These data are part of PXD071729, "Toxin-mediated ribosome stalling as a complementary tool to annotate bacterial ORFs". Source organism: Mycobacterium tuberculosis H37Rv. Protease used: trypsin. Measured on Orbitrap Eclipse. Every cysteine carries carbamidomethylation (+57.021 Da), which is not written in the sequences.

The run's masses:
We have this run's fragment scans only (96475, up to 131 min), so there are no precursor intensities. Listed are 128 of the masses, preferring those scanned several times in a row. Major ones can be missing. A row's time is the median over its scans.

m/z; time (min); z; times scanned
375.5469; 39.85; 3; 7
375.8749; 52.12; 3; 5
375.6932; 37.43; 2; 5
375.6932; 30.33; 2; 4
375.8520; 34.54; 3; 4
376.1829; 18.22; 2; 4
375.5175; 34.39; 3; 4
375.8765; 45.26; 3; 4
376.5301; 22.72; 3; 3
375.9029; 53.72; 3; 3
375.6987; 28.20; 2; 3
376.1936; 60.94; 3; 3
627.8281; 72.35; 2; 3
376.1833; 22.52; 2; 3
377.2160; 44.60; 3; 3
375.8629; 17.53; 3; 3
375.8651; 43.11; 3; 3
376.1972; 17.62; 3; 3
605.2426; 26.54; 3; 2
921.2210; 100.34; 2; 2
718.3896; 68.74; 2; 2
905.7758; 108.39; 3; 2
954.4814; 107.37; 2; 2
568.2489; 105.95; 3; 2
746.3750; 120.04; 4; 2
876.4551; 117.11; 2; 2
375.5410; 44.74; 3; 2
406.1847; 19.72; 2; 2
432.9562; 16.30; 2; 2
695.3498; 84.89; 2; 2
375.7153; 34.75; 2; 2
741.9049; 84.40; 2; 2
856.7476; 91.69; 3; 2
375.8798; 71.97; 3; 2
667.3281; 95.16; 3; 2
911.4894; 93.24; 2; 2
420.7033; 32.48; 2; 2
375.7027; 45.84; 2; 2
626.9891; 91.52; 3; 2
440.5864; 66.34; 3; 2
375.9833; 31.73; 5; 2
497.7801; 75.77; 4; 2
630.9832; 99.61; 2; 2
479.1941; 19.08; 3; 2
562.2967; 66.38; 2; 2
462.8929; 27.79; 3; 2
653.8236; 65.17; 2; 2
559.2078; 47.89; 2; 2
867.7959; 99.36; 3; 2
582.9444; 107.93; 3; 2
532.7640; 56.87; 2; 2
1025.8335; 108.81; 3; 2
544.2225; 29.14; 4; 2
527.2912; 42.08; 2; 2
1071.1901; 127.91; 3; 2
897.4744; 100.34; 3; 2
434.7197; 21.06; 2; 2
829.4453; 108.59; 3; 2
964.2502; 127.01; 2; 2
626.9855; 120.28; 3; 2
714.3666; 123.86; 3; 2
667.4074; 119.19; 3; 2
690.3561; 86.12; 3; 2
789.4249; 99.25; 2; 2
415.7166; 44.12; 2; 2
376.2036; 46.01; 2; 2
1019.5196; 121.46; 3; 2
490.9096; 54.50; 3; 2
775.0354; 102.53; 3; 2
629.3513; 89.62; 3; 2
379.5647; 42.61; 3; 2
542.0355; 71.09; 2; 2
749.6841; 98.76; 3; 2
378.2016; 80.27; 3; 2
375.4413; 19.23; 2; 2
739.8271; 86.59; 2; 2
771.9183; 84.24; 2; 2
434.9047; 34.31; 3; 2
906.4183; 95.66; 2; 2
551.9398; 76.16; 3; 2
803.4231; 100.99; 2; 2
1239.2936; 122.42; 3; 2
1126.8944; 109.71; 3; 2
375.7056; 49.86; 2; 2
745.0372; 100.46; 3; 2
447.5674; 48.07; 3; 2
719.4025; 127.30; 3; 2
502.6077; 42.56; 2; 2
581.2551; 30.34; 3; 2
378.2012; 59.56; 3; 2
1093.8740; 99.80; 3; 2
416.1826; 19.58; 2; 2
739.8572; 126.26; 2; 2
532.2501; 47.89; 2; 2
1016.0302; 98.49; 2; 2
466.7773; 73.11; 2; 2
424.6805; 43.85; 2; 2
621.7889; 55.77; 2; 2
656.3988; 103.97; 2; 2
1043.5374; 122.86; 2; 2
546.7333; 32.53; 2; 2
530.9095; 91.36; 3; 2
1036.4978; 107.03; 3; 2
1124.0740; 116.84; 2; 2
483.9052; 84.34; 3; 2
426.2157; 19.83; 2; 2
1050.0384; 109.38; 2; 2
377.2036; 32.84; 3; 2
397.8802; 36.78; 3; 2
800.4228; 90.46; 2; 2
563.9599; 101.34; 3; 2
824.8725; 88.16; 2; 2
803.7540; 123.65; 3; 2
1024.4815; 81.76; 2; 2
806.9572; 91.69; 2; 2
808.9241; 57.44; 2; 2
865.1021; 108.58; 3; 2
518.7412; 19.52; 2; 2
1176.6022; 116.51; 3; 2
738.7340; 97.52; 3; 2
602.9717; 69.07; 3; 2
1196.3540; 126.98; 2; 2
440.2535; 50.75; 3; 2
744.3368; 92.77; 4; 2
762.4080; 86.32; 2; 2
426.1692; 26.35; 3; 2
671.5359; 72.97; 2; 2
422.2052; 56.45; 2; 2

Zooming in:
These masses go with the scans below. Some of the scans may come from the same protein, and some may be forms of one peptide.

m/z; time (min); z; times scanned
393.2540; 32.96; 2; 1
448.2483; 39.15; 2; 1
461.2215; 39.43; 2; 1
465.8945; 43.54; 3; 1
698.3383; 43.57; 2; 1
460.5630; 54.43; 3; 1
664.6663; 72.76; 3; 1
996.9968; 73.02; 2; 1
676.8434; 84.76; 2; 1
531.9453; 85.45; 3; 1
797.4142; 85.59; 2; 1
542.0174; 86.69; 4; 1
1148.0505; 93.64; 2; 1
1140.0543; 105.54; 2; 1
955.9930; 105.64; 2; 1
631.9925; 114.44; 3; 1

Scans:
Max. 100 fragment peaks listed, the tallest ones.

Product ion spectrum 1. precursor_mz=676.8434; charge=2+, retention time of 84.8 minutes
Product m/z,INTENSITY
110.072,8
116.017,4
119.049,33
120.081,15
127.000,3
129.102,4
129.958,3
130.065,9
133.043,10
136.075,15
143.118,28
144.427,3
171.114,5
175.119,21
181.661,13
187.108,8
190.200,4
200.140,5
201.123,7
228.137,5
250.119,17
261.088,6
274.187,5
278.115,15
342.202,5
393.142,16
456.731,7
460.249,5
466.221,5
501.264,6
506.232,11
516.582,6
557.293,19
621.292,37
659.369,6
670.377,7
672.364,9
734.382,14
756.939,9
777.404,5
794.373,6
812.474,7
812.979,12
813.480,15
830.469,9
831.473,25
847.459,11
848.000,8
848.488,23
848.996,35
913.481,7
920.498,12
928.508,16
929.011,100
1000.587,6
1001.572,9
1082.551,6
Peptide candidates:
1) NYDLLLPTM[+15.9949]EK: secure
Fragment annotation: 129.102 [y_1-H2O] | 136.075 [imm. Y] | 250.119 [a_2] | 261.088 [b_2-NH3] | 278.115 [b_2] | 342.202 [internal DLL] | 393.142 [b_3] | 506.232 [b_4] | 557.293 [y_5-CH4SO] | 621.292 [y_5] | 670.377 [y_6-CH4SO] | 734.382 [y_6] | 847.459 [y_7] | 913.481 [b_8-NH3]

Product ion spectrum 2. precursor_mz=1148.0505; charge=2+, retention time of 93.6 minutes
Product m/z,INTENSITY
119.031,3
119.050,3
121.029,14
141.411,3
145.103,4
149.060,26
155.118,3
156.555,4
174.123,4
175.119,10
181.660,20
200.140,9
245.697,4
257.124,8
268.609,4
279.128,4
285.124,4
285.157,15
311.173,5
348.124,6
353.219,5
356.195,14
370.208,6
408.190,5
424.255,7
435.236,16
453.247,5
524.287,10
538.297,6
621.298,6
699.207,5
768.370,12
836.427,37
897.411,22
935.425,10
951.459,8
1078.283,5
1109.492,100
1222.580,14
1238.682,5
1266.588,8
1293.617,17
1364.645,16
Peptide candidates:
1) VGQALSVM[+15.9949]EAAIPDEFGEPYR: secure
Fragment annotation: 175.119 [y_1] | 257.124 [internal GQA] | 285.157 [b_3] | 348.124 [internal M[+15.9949]EA] | 353.219 [internal AAIP] | 356.195 [b_4] | 370.208 [internal GQAL] | 435.236 [y_3] | 538.297 [b_6-H2O] | 621.298 [y_5] | 768.370 [y_6] | 897.411 [y_7] | 1109.492 [y_9] | 1222.580 [y_10] | 1293.617 [y_11] | 1364.645 [y_12]

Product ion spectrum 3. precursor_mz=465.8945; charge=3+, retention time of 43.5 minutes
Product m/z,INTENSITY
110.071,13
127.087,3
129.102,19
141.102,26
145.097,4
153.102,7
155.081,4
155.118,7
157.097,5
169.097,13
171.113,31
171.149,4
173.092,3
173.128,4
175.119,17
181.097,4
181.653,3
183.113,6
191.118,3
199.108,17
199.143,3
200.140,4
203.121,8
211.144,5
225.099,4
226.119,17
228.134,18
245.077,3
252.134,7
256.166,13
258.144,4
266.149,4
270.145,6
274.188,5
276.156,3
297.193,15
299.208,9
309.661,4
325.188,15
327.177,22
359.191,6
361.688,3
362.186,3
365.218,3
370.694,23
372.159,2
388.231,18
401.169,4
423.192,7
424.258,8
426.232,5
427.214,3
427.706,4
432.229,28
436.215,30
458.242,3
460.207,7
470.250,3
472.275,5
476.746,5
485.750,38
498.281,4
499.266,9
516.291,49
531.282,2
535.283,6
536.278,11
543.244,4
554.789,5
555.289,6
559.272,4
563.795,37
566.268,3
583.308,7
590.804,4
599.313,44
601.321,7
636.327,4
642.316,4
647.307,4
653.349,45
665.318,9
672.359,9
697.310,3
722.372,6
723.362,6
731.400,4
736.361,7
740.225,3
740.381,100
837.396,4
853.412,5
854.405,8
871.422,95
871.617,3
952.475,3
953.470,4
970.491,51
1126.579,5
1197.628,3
Peptide candidates:
1) SKDEVTAELM[+15.9949]EK: probable
Fragment annotation: 129.102 [y_1-H2O] | 199.108 [b_2-NH3] | 258.144 [y_2-H2O] | 276.156 [y_2] | 359.191 [y_3-CH4SO] | 423.192 [y_3] | 460.207 [b_4] | 472.275 [y_4-CH4SO] | 531.282 [a_5] | 536.278 [y_4] | 559.272 [b_5] | 601.321 [y_5-CH4SO] | 642.316 [b_6-H2O] | 647.307 [y_5-H2O] | 665.318 [y_5] | 672.359 [y_6-CH4SO] | 736.361 [y_6] | 837.396 [y_7]
Probable second peptide in the scan: TPAGVVMSHQNVR, 3+, precursor 465.91. Ions: 175.119 [y_1] | 270.145 [b_3] | 274.188 [y_2] | 388.231 [y_3] | 516.291 [y_4] | 653.349 [y_5] | 740.381 [y_6] | 871.422 [y_7] | 970.491 [y_8] | 1126.579 [y_10]

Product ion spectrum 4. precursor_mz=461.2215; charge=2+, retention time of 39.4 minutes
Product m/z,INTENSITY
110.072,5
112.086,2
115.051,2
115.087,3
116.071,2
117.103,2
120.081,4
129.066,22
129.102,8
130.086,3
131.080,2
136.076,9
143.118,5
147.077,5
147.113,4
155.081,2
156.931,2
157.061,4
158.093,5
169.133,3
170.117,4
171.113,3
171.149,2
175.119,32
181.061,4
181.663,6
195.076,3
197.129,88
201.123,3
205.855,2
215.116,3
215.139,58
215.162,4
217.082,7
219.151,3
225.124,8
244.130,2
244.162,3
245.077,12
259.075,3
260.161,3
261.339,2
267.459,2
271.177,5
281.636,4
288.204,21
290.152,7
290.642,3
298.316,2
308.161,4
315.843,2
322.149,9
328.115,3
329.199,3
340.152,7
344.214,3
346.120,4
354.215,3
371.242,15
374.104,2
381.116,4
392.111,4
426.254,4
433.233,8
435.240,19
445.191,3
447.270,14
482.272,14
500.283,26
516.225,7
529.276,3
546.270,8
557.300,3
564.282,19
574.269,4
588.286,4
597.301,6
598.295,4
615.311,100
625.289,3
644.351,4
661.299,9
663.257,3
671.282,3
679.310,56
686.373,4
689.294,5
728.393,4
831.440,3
Peptide candidates:
1) EIDEM[+15.9949]LR: secure
Fragment annotation: 112.086 [imm. R-NH3] | 158.093 [y_1-NH3] | 175.119 [y_1] | 215.139 [a_2] | 225.124 [b_2-H2O] | 271.177 [y_2-NH3] | 288.204 [y_2] | 371.242 [y_3-CH4SO] | 374.104 [internal DEM[+15.9949]-H2O] | 392.111 [internal DEM[+15.9949]] | 435.240 [y_3] | 500.283 [y_4-CH4SO] | 546.270 [y_4-H2O] | 564.282 [y_4] | 615.311 [y_5-CH4SO] | 661.299 [y_5-H2O] | 679.310 [y_5] | 728.393 [y_6-CH4SO]

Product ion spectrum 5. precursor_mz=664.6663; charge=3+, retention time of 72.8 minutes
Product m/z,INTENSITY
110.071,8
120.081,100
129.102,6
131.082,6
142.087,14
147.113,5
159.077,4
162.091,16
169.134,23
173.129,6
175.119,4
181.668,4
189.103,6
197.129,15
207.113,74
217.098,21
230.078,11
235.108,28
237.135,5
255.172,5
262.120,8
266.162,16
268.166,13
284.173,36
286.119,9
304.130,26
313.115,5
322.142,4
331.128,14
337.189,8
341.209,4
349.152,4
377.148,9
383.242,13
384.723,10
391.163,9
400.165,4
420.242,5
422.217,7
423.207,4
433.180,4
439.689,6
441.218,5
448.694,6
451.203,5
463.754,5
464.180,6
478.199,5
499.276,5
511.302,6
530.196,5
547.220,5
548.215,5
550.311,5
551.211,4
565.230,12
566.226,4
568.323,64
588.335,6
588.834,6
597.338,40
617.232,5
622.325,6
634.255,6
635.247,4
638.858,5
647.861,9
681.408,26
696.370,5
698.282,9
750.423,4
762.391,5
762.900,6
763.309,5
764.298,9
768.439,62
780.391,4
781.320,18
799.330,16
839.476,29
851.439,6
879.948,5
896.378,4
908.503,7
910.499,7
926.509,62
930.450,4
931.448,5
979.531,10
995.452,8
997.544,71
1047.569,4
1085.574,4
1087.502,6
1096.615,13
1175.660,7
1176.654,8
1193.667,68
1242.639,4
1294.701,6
Peptide candidates:
1) FSSFNDTPVASASIGQVHK: secure
Fragment annotation: 110.071 [imm. H] | 120.081 [imm. F] | 129.102 [y_1-H2O] | 131.082 [internal AS-CO] | 147.113 [y_1] | 159.077 [internal AS] | 169.134 [internal PV-CO] | 197.129 [internal PV] | 207.113 [a_2] | 217.098 [b_2-H2O] | 230.078 [internal ND] | 235.108 [b_2] | 237.135 [internal VH] | 262.120 [internal FN] | 266.162 [y_2-H2O] | 268.166 [internal PVA] | 284.173 [y_2] | 304.130 [b_3-H2O] | 313.115 [internal NDT-H2O] | 322.142 [b_3] | 331.128 [internal NDT] | 341.209 [y_6 2+] | 349.152 [internal SFN] | 377.148 [internal FND] | 383.242 [y_3] | 384.723 [y_7 2+] | 420.242 [y_8 2+] | 422.217 [internal GQVH] | 451.203 [b_4-H2O] | 463.754 [y_9 2+] | 464.180 [internal SFND] | 499.276 [y_10 2+] | 511.302 [y_4] | 566.226 [b_5-NH3] | 568.323 [y_5] | 588.335 [y_12-H2O 2+] | 588.834 [y_12-H2O 2+ isotope] | 597.338 [y_12 2+] | 638.858 [y_13-H2O 2+] | 647.861 [y_13 2+] | 681.408 [y_6] | 696.370 [y_14-H2O 2+] | 698.282 [b_6] | 750.423 [y_7-H2O] | 762.391 [y_15 2+] | 768.439 [y_7] | 781.320 [b_7-H2O] | 799.330 [b_7] | 839.476 [y_8] | 896.378 [b_8] | 908.503 [y_9-H2O] | 926.509 [y_9] | 979.531 [y_10-H2O] | 995.452 [b_9] | 997.544 [y_10] | 1096.615 [y_11] | 1175.660 [y_12-H2O] | 1176.654 [y_12-H2O isotope] | 1193.667 [y_12]

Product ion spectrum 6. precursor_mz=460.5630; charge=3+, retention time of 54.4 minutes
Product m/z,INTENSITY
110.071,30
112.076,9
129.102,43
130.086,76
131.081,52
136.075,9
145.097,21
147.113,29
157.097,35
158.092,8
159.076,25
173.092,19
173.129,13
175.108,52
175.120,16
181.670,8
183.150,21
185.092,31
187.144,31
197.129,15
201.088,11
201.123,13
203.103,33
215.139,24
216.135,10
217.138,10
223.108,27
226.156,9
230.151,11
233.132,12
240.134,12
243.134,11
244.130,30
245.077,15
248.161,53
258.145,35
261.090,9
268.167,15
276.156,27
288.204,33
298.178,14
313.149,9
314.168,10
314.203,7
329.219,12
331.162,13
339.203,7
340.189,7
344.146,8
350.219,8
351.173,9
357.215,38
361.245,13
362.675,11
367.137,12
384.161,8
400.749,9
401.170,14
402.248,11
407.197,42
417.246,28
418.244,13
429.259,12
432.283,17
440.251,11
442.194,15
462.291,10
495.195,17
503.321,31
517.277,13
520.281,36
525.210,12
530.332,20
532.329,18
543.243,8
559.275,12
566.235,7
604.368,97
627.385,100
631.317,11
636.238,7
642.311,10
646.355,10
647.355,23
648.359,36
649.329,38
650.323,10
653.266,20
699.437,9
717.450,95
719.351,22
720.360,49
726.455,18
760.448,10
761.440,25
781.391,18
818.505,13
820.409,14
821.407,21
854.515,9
Compared with scan 3, this peptide measures about 15.99 Da lighter. The peaks in common include scan 3's b_5 and y_2. Moved by the same mass: that scan's y_3 to 407.197, y_4 to 520.281, y_5 to 649.329, y_6 to 720.360, y_7 to 821.407.
Peptide candidates:
1) SKDEVTAELMEK: secure
Fragment annotation: 129.102 [y_1-H2O] | 130.086 [y_1-NH3] | 147.113 [y_1] | 216.135 [b_2] | 258.145 [y_2-H2O] | 276.156 [y_2] | 313.149 [b_3-H2O] | 331.162 [b_3] | 344.146 [internal DEV] | 407.197 [y_3] | 442.194 [b_4-H2O] | 520.281 [y_4] | 559.275 [b_5] | 631.317 [y_5-H2O] | 642.311 [b_6-H2O] | 649.329 [y_5] | 720.360 [y_6] | 821.407 [y_7]
Probable second peptide in the scan: SADNHQVPIEIR, 3+, precursor 460.24. Ions: 159.076 [b_2] | 175.120 [y_1] | 288.204 [y_2] | 417.246 [y_3] | 525.210 [b_5] | 530.332 [y_4] | 627.385 [y_5] | 653.266 [b_6] | 726.455 [y_6] | 854.515 [y_7]

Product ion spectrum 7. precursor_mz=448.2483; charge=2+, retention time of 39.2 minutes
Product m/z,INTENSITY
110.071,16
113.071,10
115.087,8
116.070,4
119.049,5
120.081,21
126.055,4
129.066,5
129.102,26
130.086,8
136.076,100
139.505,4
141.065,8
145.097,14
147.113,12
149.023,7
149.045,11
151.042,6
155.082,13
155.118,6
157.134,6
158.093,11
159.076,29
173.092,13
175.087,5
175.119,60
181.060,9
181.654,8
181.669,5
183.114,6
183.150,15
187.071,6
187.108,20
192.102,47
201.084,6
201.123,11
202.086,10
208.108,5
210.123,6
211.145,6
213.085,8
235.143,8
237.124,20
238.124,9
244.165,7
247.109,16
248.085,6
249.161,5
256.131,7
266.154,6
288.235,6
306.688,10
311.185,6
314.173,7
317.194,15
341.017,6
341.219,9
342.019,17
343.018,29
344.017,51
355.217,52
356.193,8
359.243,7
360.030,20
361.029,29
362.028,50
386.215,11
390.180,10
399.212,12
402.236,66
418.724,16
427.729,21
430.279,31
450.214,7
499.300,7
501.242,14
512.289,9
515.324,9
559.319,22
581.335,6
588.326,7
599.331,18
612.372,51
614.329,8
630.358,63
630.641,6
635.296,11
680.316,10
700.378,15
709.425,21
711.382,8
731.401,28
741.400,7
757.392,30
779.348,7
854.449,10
Peptide candidates:
1) DAPPLPASK: secure
Fragment annotation: 129.102 [y_1-H2O] | 130.086 [y_1-NH3] | 147.113 [y_1] | 159.076 [a_2] | 187.071 [b_2] | 249.161 [y_5-H2O 2+] | 256.131 [a_3] | 306.688 [y_6 2+] | 355.217 [y_7 2+] | 402.236 [y_4] | 515.324 [y_5] | 612.372 [y_6] | 709.425 [y_7]
Probable second peptide in the scan: YTAELAAR, 2+, precursor 447.74. Ions: 175.119 [y_1] | 317.194 [y_3] | 430.279 [y_4] | 559.319 [y_5] | 630.358 [y_6] | 731.401 [y_7]

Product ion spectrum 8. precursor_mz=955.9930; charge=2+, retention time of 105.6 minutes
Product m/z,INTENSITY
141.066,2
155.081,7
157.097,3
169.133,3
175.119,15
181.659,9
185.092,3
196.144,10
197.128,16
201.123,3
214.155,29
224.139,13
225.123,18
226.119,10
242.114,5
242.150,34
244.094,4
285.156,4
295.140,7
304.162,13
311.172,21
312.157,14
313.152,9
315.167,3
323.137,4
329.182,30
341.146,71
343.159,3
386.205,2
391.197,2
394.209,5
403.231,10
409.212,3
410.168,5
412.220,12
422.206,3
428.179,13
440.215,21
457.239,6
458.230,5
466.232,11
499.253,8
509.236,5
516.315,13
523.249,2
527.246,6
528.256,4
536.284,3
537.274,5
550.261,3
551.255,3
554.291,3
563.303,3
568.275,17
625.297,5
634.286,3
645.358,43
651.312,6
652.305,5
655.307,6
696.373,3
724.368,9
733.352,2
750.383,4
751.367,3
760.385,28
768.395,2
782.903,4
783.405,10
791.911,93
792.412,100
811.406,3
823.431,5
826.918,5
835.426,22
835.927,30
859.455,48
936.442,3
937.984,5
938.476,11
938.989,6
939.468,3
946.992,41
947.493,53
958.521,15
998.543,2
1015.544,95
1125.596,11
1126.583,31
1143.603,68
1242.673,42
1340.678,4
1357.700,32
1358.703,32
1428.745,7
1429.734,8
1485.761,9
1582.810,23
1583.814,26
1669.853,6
Peptide candidates:
1) QLSPGADVQGVVDELVER: secure
Fragment annotation: 155.081 [internal PG] | 157.097 [internal GV] | 175.119 [y_1] | 185.092 [internal SP] | 201.123 [internal LS] | 214.155 [a_2] | 224.139 [b_2-H2O] | 225.123 [b_2-NH3] | 226.119 [internal PGA] | 242.114 [internal SPG] | 242.150 [b_2] | 244.094 [internal GAD] | 285.156 [internal VQG] | 304.162 [y_2] | 311.172 [b_3-H2O] | 312.157 [b_3-NH3] | 313.152 [internal SPGA] | 329.182 [b_3] | 341.146 [internal PGAD] | 386.205 [y_3-NH3] | 403.231 [y_3] | 409.212 [b_4-NH3] | 440.215 [internal PGADV] | 466.232 [b_5-NH3] | 516.315 [y_4] | 536.284 [b_6-H2O] | 554.291 [b_6] | 563.303 [y_10-H2O 2+] | 568.275 [internal PGADVQ] | 645.358 [y_5] | 651.312 [b_7-H2O] | 750.383 [b_8-H2O] | 751.367 [b_8-NH3] | 760.385 [y_6] | 768.395 [b_8] | 782.903 [y_15-H2O 2+] | 791.911 [y_15 2+] | 792.412 [y_15 2+ isotope] | 826.918 [y_16-NH3 2+] | 835.426 [y_16 2+] | 835.927 [y_16 2+ isotope] | 859.455 [y_7] | 936.442 [b_10-NH3] | 946.992 [prec-H2O 2+] | 947.493 [prec-NH3 2+] | 958.521 [y_8] | 1015.544 [y_9] | 1125.596 [y_10-H2O] | 1126.583 [y_10-NH3] | 1143.603 [y_10] | 1242.673 [y_11] | 1340.678 [y_12-NH3] | 1357.700 [y_12] | 1358.703 [y_12 isotope] | 1428.745 [y_13] | 1485.761 [y_14] | 1582.810 [y_15] | 1583.814 [y_15 isotope] | 1669.853 [y_16]

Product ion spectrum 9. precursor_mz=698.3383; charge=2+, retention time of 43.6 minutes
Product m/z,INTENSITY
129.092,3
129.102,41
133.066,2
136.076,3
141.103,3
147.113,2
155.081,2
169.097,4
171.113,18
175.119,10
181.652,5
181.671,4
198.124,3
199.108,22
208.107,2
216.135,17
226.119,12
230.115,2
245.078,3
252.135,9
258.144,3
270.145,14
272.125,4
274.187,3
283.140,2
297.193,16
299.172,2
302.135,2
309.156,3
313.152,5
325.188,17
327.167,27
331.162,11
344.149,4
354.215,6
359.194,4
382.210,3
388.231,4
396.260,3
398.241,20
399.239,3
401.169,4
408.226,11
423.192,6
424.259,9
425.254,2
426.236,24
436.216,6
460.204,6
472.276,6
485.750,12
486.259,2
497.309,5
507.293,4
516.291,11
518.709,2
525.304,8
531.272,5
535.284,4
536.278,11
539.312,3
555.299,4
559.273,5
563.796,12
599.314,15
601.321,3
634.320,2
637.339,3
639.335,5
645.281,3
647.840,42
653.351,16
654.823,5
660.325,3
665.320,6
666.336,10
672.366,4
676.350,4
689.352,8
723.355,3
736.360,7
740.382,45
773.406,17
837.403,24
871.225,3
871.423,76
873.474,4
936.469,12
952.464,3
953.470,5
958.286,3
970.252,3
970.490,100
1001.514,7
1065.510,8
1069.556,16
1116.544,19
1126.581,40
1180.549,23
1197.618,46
Same neutral mass as scan 3, at another charge and at about the same time. Recurring here: scan 3's b_4, b_5, y_3, y_4, y_5, y_6 and y_7.
Peptide candidates:
1) SKDEVTAELM[+15.9949]EK: secure
Fragment annotation: 129.102 [y_1-H2O] | 147.113 [y_1] | 198.124 [b_2-H2O] | 199.108 [b_2-NH3] | 216.135 [b_2] | 258.144 [y_2-H2O] | 313.152 [b_3-H2O] | 331.162 [b_3] | 359.194 [y_3-CH4SO] | 423.192 [y_3] | 460.204 [b_4] | 472.276 [y_4-CH4SO] | 536.278 [y_4] | 559.273 [b_5] | 601.321 [y_5-CH4SO] | 654.823 [y_11 2+] | 660.325 [b_6] | 665.320 [y_5] | 666.336 [prec-CH4SO 2+] | 736.360 [y_6] | 773.406 [y_7-CH4SO] | 837.403 [y_7] | 936.469 [y_8] | 1001.514 [y_9-CH4SO] | 1065.510 [y_9] | 1116.544 [y_10-CH4SO] | 1180.549 [y_10]
Probable second peptide in the scan: TPAGVVMSHQNVR, 2+, precursor 698.36. Ions: 175.119 [y_1] | 270.145 [b_3] | 274.187 [y_2] | 327.167 [b_4] | 388.231 [y_3] | 426.236 [b_5] | 516.291 [y_4] | 525.304 [b_6] | 653.351 [y_5] | 740.382 [y_6] | 871.423 [y_7] | 970.490 [y_8] | 1069.556 [y_9] | 1126.581 [y_10] | 1197.618 [y_11]

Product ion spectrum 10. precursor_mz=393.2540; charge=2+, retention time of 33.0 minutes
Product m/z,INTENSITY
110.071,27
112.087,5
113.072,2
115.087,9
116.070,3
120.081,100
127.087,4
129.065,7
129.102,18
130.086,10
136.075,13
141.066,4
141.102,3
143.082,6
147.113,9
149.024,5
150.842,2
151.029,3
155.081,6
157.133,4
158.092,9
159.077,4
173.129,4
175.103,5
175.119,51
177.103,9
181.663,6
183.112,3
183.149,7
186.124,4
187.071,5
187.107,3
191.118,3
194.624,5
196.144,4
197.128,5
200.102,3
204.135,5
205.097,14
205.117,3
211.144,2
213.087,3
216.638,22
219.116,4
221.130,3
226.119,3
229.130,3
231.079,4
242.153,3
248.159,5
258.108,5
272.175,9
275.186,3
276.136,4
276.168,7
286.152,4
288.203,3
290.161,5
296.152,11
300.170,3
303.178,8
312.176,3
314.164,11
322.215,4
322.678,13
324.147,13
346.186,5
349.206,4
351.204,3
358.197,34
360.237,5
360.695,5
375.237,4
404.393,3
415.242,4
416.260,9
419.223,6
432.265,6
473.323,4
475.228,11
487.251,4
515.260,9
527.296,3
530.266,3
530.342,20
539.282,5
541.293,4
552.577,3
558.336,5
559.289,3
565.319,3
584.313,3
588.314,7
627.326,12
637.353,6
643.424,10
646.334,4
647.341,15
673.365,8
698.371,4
Peptide candidates:
1) AALGLGKR: favoured
Fragment annotation: 112.087 [imm. R-NH3] | 115.087 [a_2] | 143.082 [b_2] | 158.092 [y_1-NH3] | 175.119 [y_1] | 322.215 [y_6 2+] | 360.237 [y_3] | 473.323 [y_4] | 530.342 [y_5] | 643.424 [y_6]

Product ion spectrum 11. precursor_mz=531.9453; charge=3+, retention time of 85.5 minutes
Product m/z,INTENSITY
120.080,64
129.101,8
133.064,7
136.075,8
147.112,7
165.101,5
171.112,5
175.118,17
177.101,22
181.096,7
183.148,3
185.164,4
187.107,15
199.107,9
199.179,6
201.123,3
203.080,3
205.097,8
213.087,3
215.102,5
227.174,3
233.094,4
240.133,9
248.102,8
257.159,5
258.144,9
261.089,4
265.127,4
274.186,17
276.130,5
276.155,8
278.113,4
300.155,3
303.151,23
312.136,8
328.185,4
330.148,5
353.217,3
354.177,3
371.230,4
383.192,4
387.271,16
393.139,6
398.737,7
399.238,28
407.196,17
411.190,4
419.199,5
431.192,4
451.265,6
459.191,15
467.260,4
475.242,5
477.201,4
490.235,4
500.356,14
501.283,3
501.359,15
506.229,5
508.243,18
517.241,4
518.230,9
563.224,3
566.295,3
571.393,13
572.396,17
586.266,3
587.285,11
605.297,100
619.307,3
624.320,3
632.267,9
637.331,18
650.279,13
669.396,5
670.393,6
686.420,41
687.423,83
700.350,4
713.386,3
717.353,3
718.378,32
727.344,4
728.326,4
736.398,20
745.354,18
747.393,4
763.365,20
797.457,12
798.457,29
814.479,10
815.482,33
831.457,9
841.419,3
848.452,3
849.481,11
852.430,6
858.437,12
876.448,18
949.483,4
Peptide candidates:
1) EKNYDLLLPTMEK: secure
Fragment annotation: 129.101 [y_1-H2O] | 136.075 [imm. Y] | 147.112 [y_1] | 240.133 [b_2-H2O] | 258.144 [b_2] | 276.155 [y_2] | 303.151 [y_5 2+] | 312.136 [internal PTM-H2O] | 330.148 [internal PTM] | 354.177 [b_3-H2O] | 393.139 [internal NYD] | 407.196 [y_3] | 459.191 [internal PTME] | 490.235 [y_4-H2O] | 508.243 [y_4] | 517.241 [b_4-H2O] | 518.230 [b_4-NH3] | 587.285 [y_5-H2O] | 605.297 [y_5] | 632.267 [b_5-H2O] | 650.279 [b_5] | 718.378 [y_6] | 745.354 [b_6-H2O] | 763.365 [b_6] | 831.457 [y_7] | 848.452 [a_7] | 858.437 [b_7-H2O] | 876.448 [b_7]
Probable second peptide in the scan: DVIVADYLR, 2+, precursor 532.29. Ions: 175.118 [y_1] | 215.102 [b_2] | 328.185 [b_3] | 451.265 [y_3] | 566.295 [y_4] | 637.331 [y_5] | 736.398 [y_6] | 849.481 [y_7]

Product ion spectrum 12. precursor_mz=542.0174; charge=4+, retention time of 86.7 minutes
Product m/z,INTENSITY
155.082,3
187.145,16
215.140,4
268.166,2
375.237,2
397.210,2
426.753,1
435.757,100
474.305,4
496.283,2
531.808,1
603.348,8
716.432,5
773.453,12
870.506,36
Peptide candidates: no confident match

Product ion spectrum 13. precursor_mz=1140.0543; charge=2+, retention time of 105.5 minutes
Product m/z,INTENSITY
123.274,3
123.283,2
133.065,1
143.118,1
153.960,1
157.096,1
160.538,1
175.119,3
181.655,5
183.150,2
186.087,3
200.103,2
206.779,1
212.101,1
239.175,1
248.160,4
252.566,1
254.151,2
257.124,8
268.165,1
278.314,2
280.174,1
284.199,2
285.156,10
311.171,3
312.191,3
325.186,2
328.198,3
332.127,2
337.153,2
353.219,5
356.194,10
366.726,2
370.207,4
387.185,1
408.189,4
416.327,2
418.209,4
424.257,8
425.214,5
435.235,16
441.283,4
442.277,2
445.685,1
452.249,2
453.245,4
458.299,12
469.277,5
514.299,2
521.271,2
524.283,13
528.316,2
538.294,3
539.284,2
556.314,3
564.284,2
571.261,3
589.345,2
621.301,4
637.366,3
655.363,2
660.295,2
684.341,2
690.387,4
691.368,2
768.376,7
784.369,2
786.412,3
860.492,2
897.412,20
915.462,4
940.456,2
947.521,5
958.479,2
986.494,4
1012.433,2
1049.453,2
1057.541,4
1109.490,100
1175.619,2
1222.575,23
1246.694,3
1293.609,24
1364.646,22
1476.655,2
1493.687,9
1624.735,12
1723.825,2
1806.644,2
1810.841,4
Relative to scan 2, this peptide measures about 15.99 Da lighter. The peaks in common include that scan's y_3, y_5, y_6, y_7, y_9, y_10, y_11 and y_12.
Peptide candidates:
1) VGQALSVMEAAIPDEFGEPYR: secure
Fragment annotation: 157.096 [b_2] | 175.119 [y_1] | 186.087 [internal GQ] | 200.103 [internal QA] | 257.124 [internal GQA] | 285.156 [b_3] | 328.198 [a_4] | 332.127 [internal MEA] | 353.219 [internal AAIP] | 356.194 [b_4] | 370.207 [internal GQAL] | 418.209 [y_3-NH3] | 435.235 [y_3] | 441.283 [a_5] | 452.249 [b_5-NH3] | 469.277 [b_5] | 528.316 [a_6] | 538.294 [b_6-H2O] | 539.284 [b_6-NH3] | 556.314 [b_6] | 564.284 [y_4] | 621.301 [y_5] | 637.366 [b_7-H2O] | 768.376 [y_6] | 786.412 [b_8] | 897.412 [y_7] | 915.462 [b_9] | 986.494 [b_10] | 1012.433 [y_8] | 1057.541 [b_11] | 1109.490 [y_9] | 1222.575 [y_10] | 1293.609 [y_11] | 1364.646 [y_12] | 1476.655 [y_13-NH3] | 1493.687 [y_13] | 1624.735 [y_14] | 1723.825 [y_15] | 1810.841 [y_16]
Probable second peptide in the scan: GLIGTDAFQEADISGITMPITK, 2+, precursor 1139.58. Ions: 248.160 [y_2] | 284.199 [b_3] | 458.299 [y_4] | 690.387 [y_6] | 860.492 [y_8] | 947.521 [y_9]

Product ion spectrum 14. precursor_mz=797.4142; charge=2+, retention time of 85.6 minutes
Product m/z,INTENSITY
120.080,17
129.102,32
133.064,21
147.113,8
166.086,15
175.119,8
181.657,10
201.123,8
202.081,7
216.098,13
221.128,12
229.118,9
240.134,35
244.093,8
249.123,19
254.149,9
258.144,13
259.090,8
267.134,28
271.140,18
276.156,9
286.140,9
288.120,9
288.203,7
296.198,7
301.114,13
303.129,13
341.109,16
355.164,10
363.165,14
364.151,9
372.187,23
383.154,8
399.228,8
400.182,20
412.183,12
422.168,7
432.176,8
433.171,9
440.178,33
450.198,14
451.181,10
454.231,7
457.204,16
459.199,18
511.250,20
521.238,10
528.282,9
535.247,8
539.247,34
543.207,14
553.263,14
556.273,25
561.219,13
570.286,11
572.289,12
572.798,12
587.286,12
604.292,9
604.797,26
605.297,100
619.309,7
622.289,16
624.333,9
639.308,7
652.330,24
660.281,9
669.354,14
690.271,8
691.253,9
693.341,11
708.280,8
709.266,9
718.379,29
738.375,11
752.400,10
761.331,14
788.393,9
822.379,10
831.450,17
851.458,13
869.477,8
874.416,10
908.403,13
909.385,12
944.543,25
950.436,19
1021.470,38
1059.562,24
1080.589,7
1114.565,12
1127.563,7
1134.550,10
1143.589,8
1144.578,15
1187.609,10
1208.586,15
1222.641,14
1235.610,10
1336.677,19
The same neutral mass as scan 11, in a different charge state and at about the same time. Shared peaks include that scan's b_2, y_1, y_2, y_5, y_6 and y_7.
Peptide candidates:
1) EKNYDLLLPTMEK: secure
Fragment annotation: 129.102 [y_1-H2O] | 147.113 [y_1] | 240.134 [b_2-H2O] | 258.144 [b_2] | 276.156 [y_2] | 355.164 [b_3-NH3] | 372.187 [b_3] | 535.247 [b_4] | 587.286 [y_5-H2O] | 605.297 [y_5] | 718.379 [y_6] | 788.393 [prec-H2O 2+] | 831.450 [y_7] | 944.543 [y_8] | 1059.562 [y_9] | 1187.609 [b_10] | 1222.641 [y_10] | 1336.677 [y_11]
Probable second peptide in the scan: TDAATLAQEAGNFER, 2+, precursor 797.38. Ions: 175.119 [y_1] | 288.120 [b_3] | 622.289 [y_5] | 950.436 [y_8] | 1021.470 [y_9] | 1134.550 [y_10]

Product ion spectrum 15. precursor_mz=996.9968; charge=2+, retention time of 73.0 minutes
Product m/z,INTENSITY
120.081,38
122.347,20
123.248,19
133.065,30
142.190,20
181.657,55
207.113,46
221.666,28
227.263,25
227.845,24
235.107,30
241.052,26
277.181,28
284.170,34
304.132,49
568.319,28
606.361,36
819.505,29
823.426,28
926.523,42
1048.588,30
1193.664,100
Peptide candidates:
1) FSSFNDTPVASASIGQVHK selected as M+1: probable
Fragment annotation: 120.081 [imm. F] | 207.113 [a_2] | 235.107 [b_2] | 284.170 [y_2] | 304.132 [b_3-H2O] | 568.319 [y_5] | 1193.664 [y_12]

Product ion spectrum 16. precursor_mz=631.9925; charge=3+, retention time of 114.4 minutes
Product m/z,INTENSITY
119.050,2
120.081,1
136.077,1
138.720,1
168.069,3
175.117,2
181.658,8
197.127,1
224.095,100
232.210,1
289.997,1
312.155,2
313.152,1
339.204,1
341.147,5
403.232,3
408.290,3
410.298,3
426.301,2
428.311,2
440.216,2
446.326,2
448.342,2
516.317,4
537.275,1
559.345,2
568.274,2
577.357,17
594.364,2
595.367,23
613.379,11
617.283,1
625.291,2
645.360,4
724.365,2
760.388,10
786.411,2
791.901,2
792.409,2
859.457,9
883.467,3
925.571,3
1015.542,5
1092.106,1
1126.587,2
Relative to scan 8, this peptide measures about 17.02 Da lighter. Recurring here: scan 8's y_1, y_3, y_4, y_5, y_6, y_7, y_9 and y_15 2+. Shifted by that mass: scan 8's b_6 to 537.275.
Peptide candidates:
1) [-17.0265]-QLSPGADVQGVVDELVER: secure
Fragment annotation: 175.117 [y_1] | 197.127 [a_2] | 312.155 [b_3] | 403.232 [y_3] | 516.317 [y_4] | 537.275 [b_6] | 645.360 [y_5] | 760.388 [y_6] | 791.901 [y_15 2+] | 792.409 [y_15 2+ isotope] | 859.457 [y_7] | 883.467 [y_17-NH3 2+] | 1015.542 [y_9] | 1126.587 [y_10-NH3]

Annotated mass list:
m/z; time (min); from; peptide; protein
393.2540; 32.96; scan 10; AALGLGKR (uncertain); Probable conserved ATP-binding protein ABC transporter (O53343), if the peptide is right
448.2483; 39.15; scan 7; DAPPLPASK; Probable conserved ATP-binding protein ABC transporter (O53343)
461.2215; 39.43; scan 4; EIDEM[+15.9949]LR; Probable conserved ATP-binding protein ABC transporter (O53343)
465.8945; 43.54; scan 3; SKDEVTAELM[+15.9949]EK; Probable conserved ATP-binding protein ABC transporter (O53343)
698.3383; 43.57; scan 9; SKDEVTAELM[+15.9949]EK; Probable conserved ATP-binding protein ABC transporter (O53343)
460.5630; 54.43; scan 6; SKDEVTAELMEK; Probable conserved ATP-binding protein ABC transporter (O53343)
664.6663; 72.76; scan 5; FSSFNDTPVASASIGQVHK; Probable conserved ATP-binding protein ABC transporter (O53343)
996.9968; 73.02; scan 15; FSSFNDTPVASASIGQVHK selected as M+1; Probable conserved ATP-binding protein ABC transporter (O53343)
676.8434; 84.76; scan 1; NYDLLLPTM[+15.9949]EK; Probable conserved ATP-binding protein ABC transporter (O53343)
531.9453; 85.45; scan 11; EKNYDLLLPTMEK; Probable conserved ATP-binding protein ABC transporter (O53343)
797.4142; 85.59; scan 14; EKNYDLLLPTMEK; Probable conserved ATP-binding protein ABC transporter (O53343)
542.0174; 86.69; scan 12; unlabelled; -
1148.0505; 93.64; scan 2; VGQALSVM[+15.9949]EAAIPDEFGEPYR; Probable conserved ATP-binding protein ABC transporter (O53343)
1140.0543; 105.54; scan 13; VGQALSVMEAAIPDEFGEPYR; Probable conserved ATP-binding protein ABC transporter (O53343)
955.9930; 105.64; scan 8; QLSPGADVQGVVDELVER; Probable conserved ATP-binding protein ABC transporter (O53343)
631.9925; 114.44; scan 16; [-17.0265]-QLSPGADVQGVVDELVER; Probable conserved ATP-binding protein ABC transporter (O53343)

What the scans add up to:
- Scans 1, 2, 3, 4, 5, 6, 7, 8, 9, 11, 13, 14, 15 and 16: 8 peptides of Probable conserved ATP-binding protein ABC transporter (Rv3197, O53343). These scans cover residues 43-54, 73-93, 102-110, 127-145, 183-200, 328-340 and 354-360 of its 447 residues. Scan 10 may belong here too.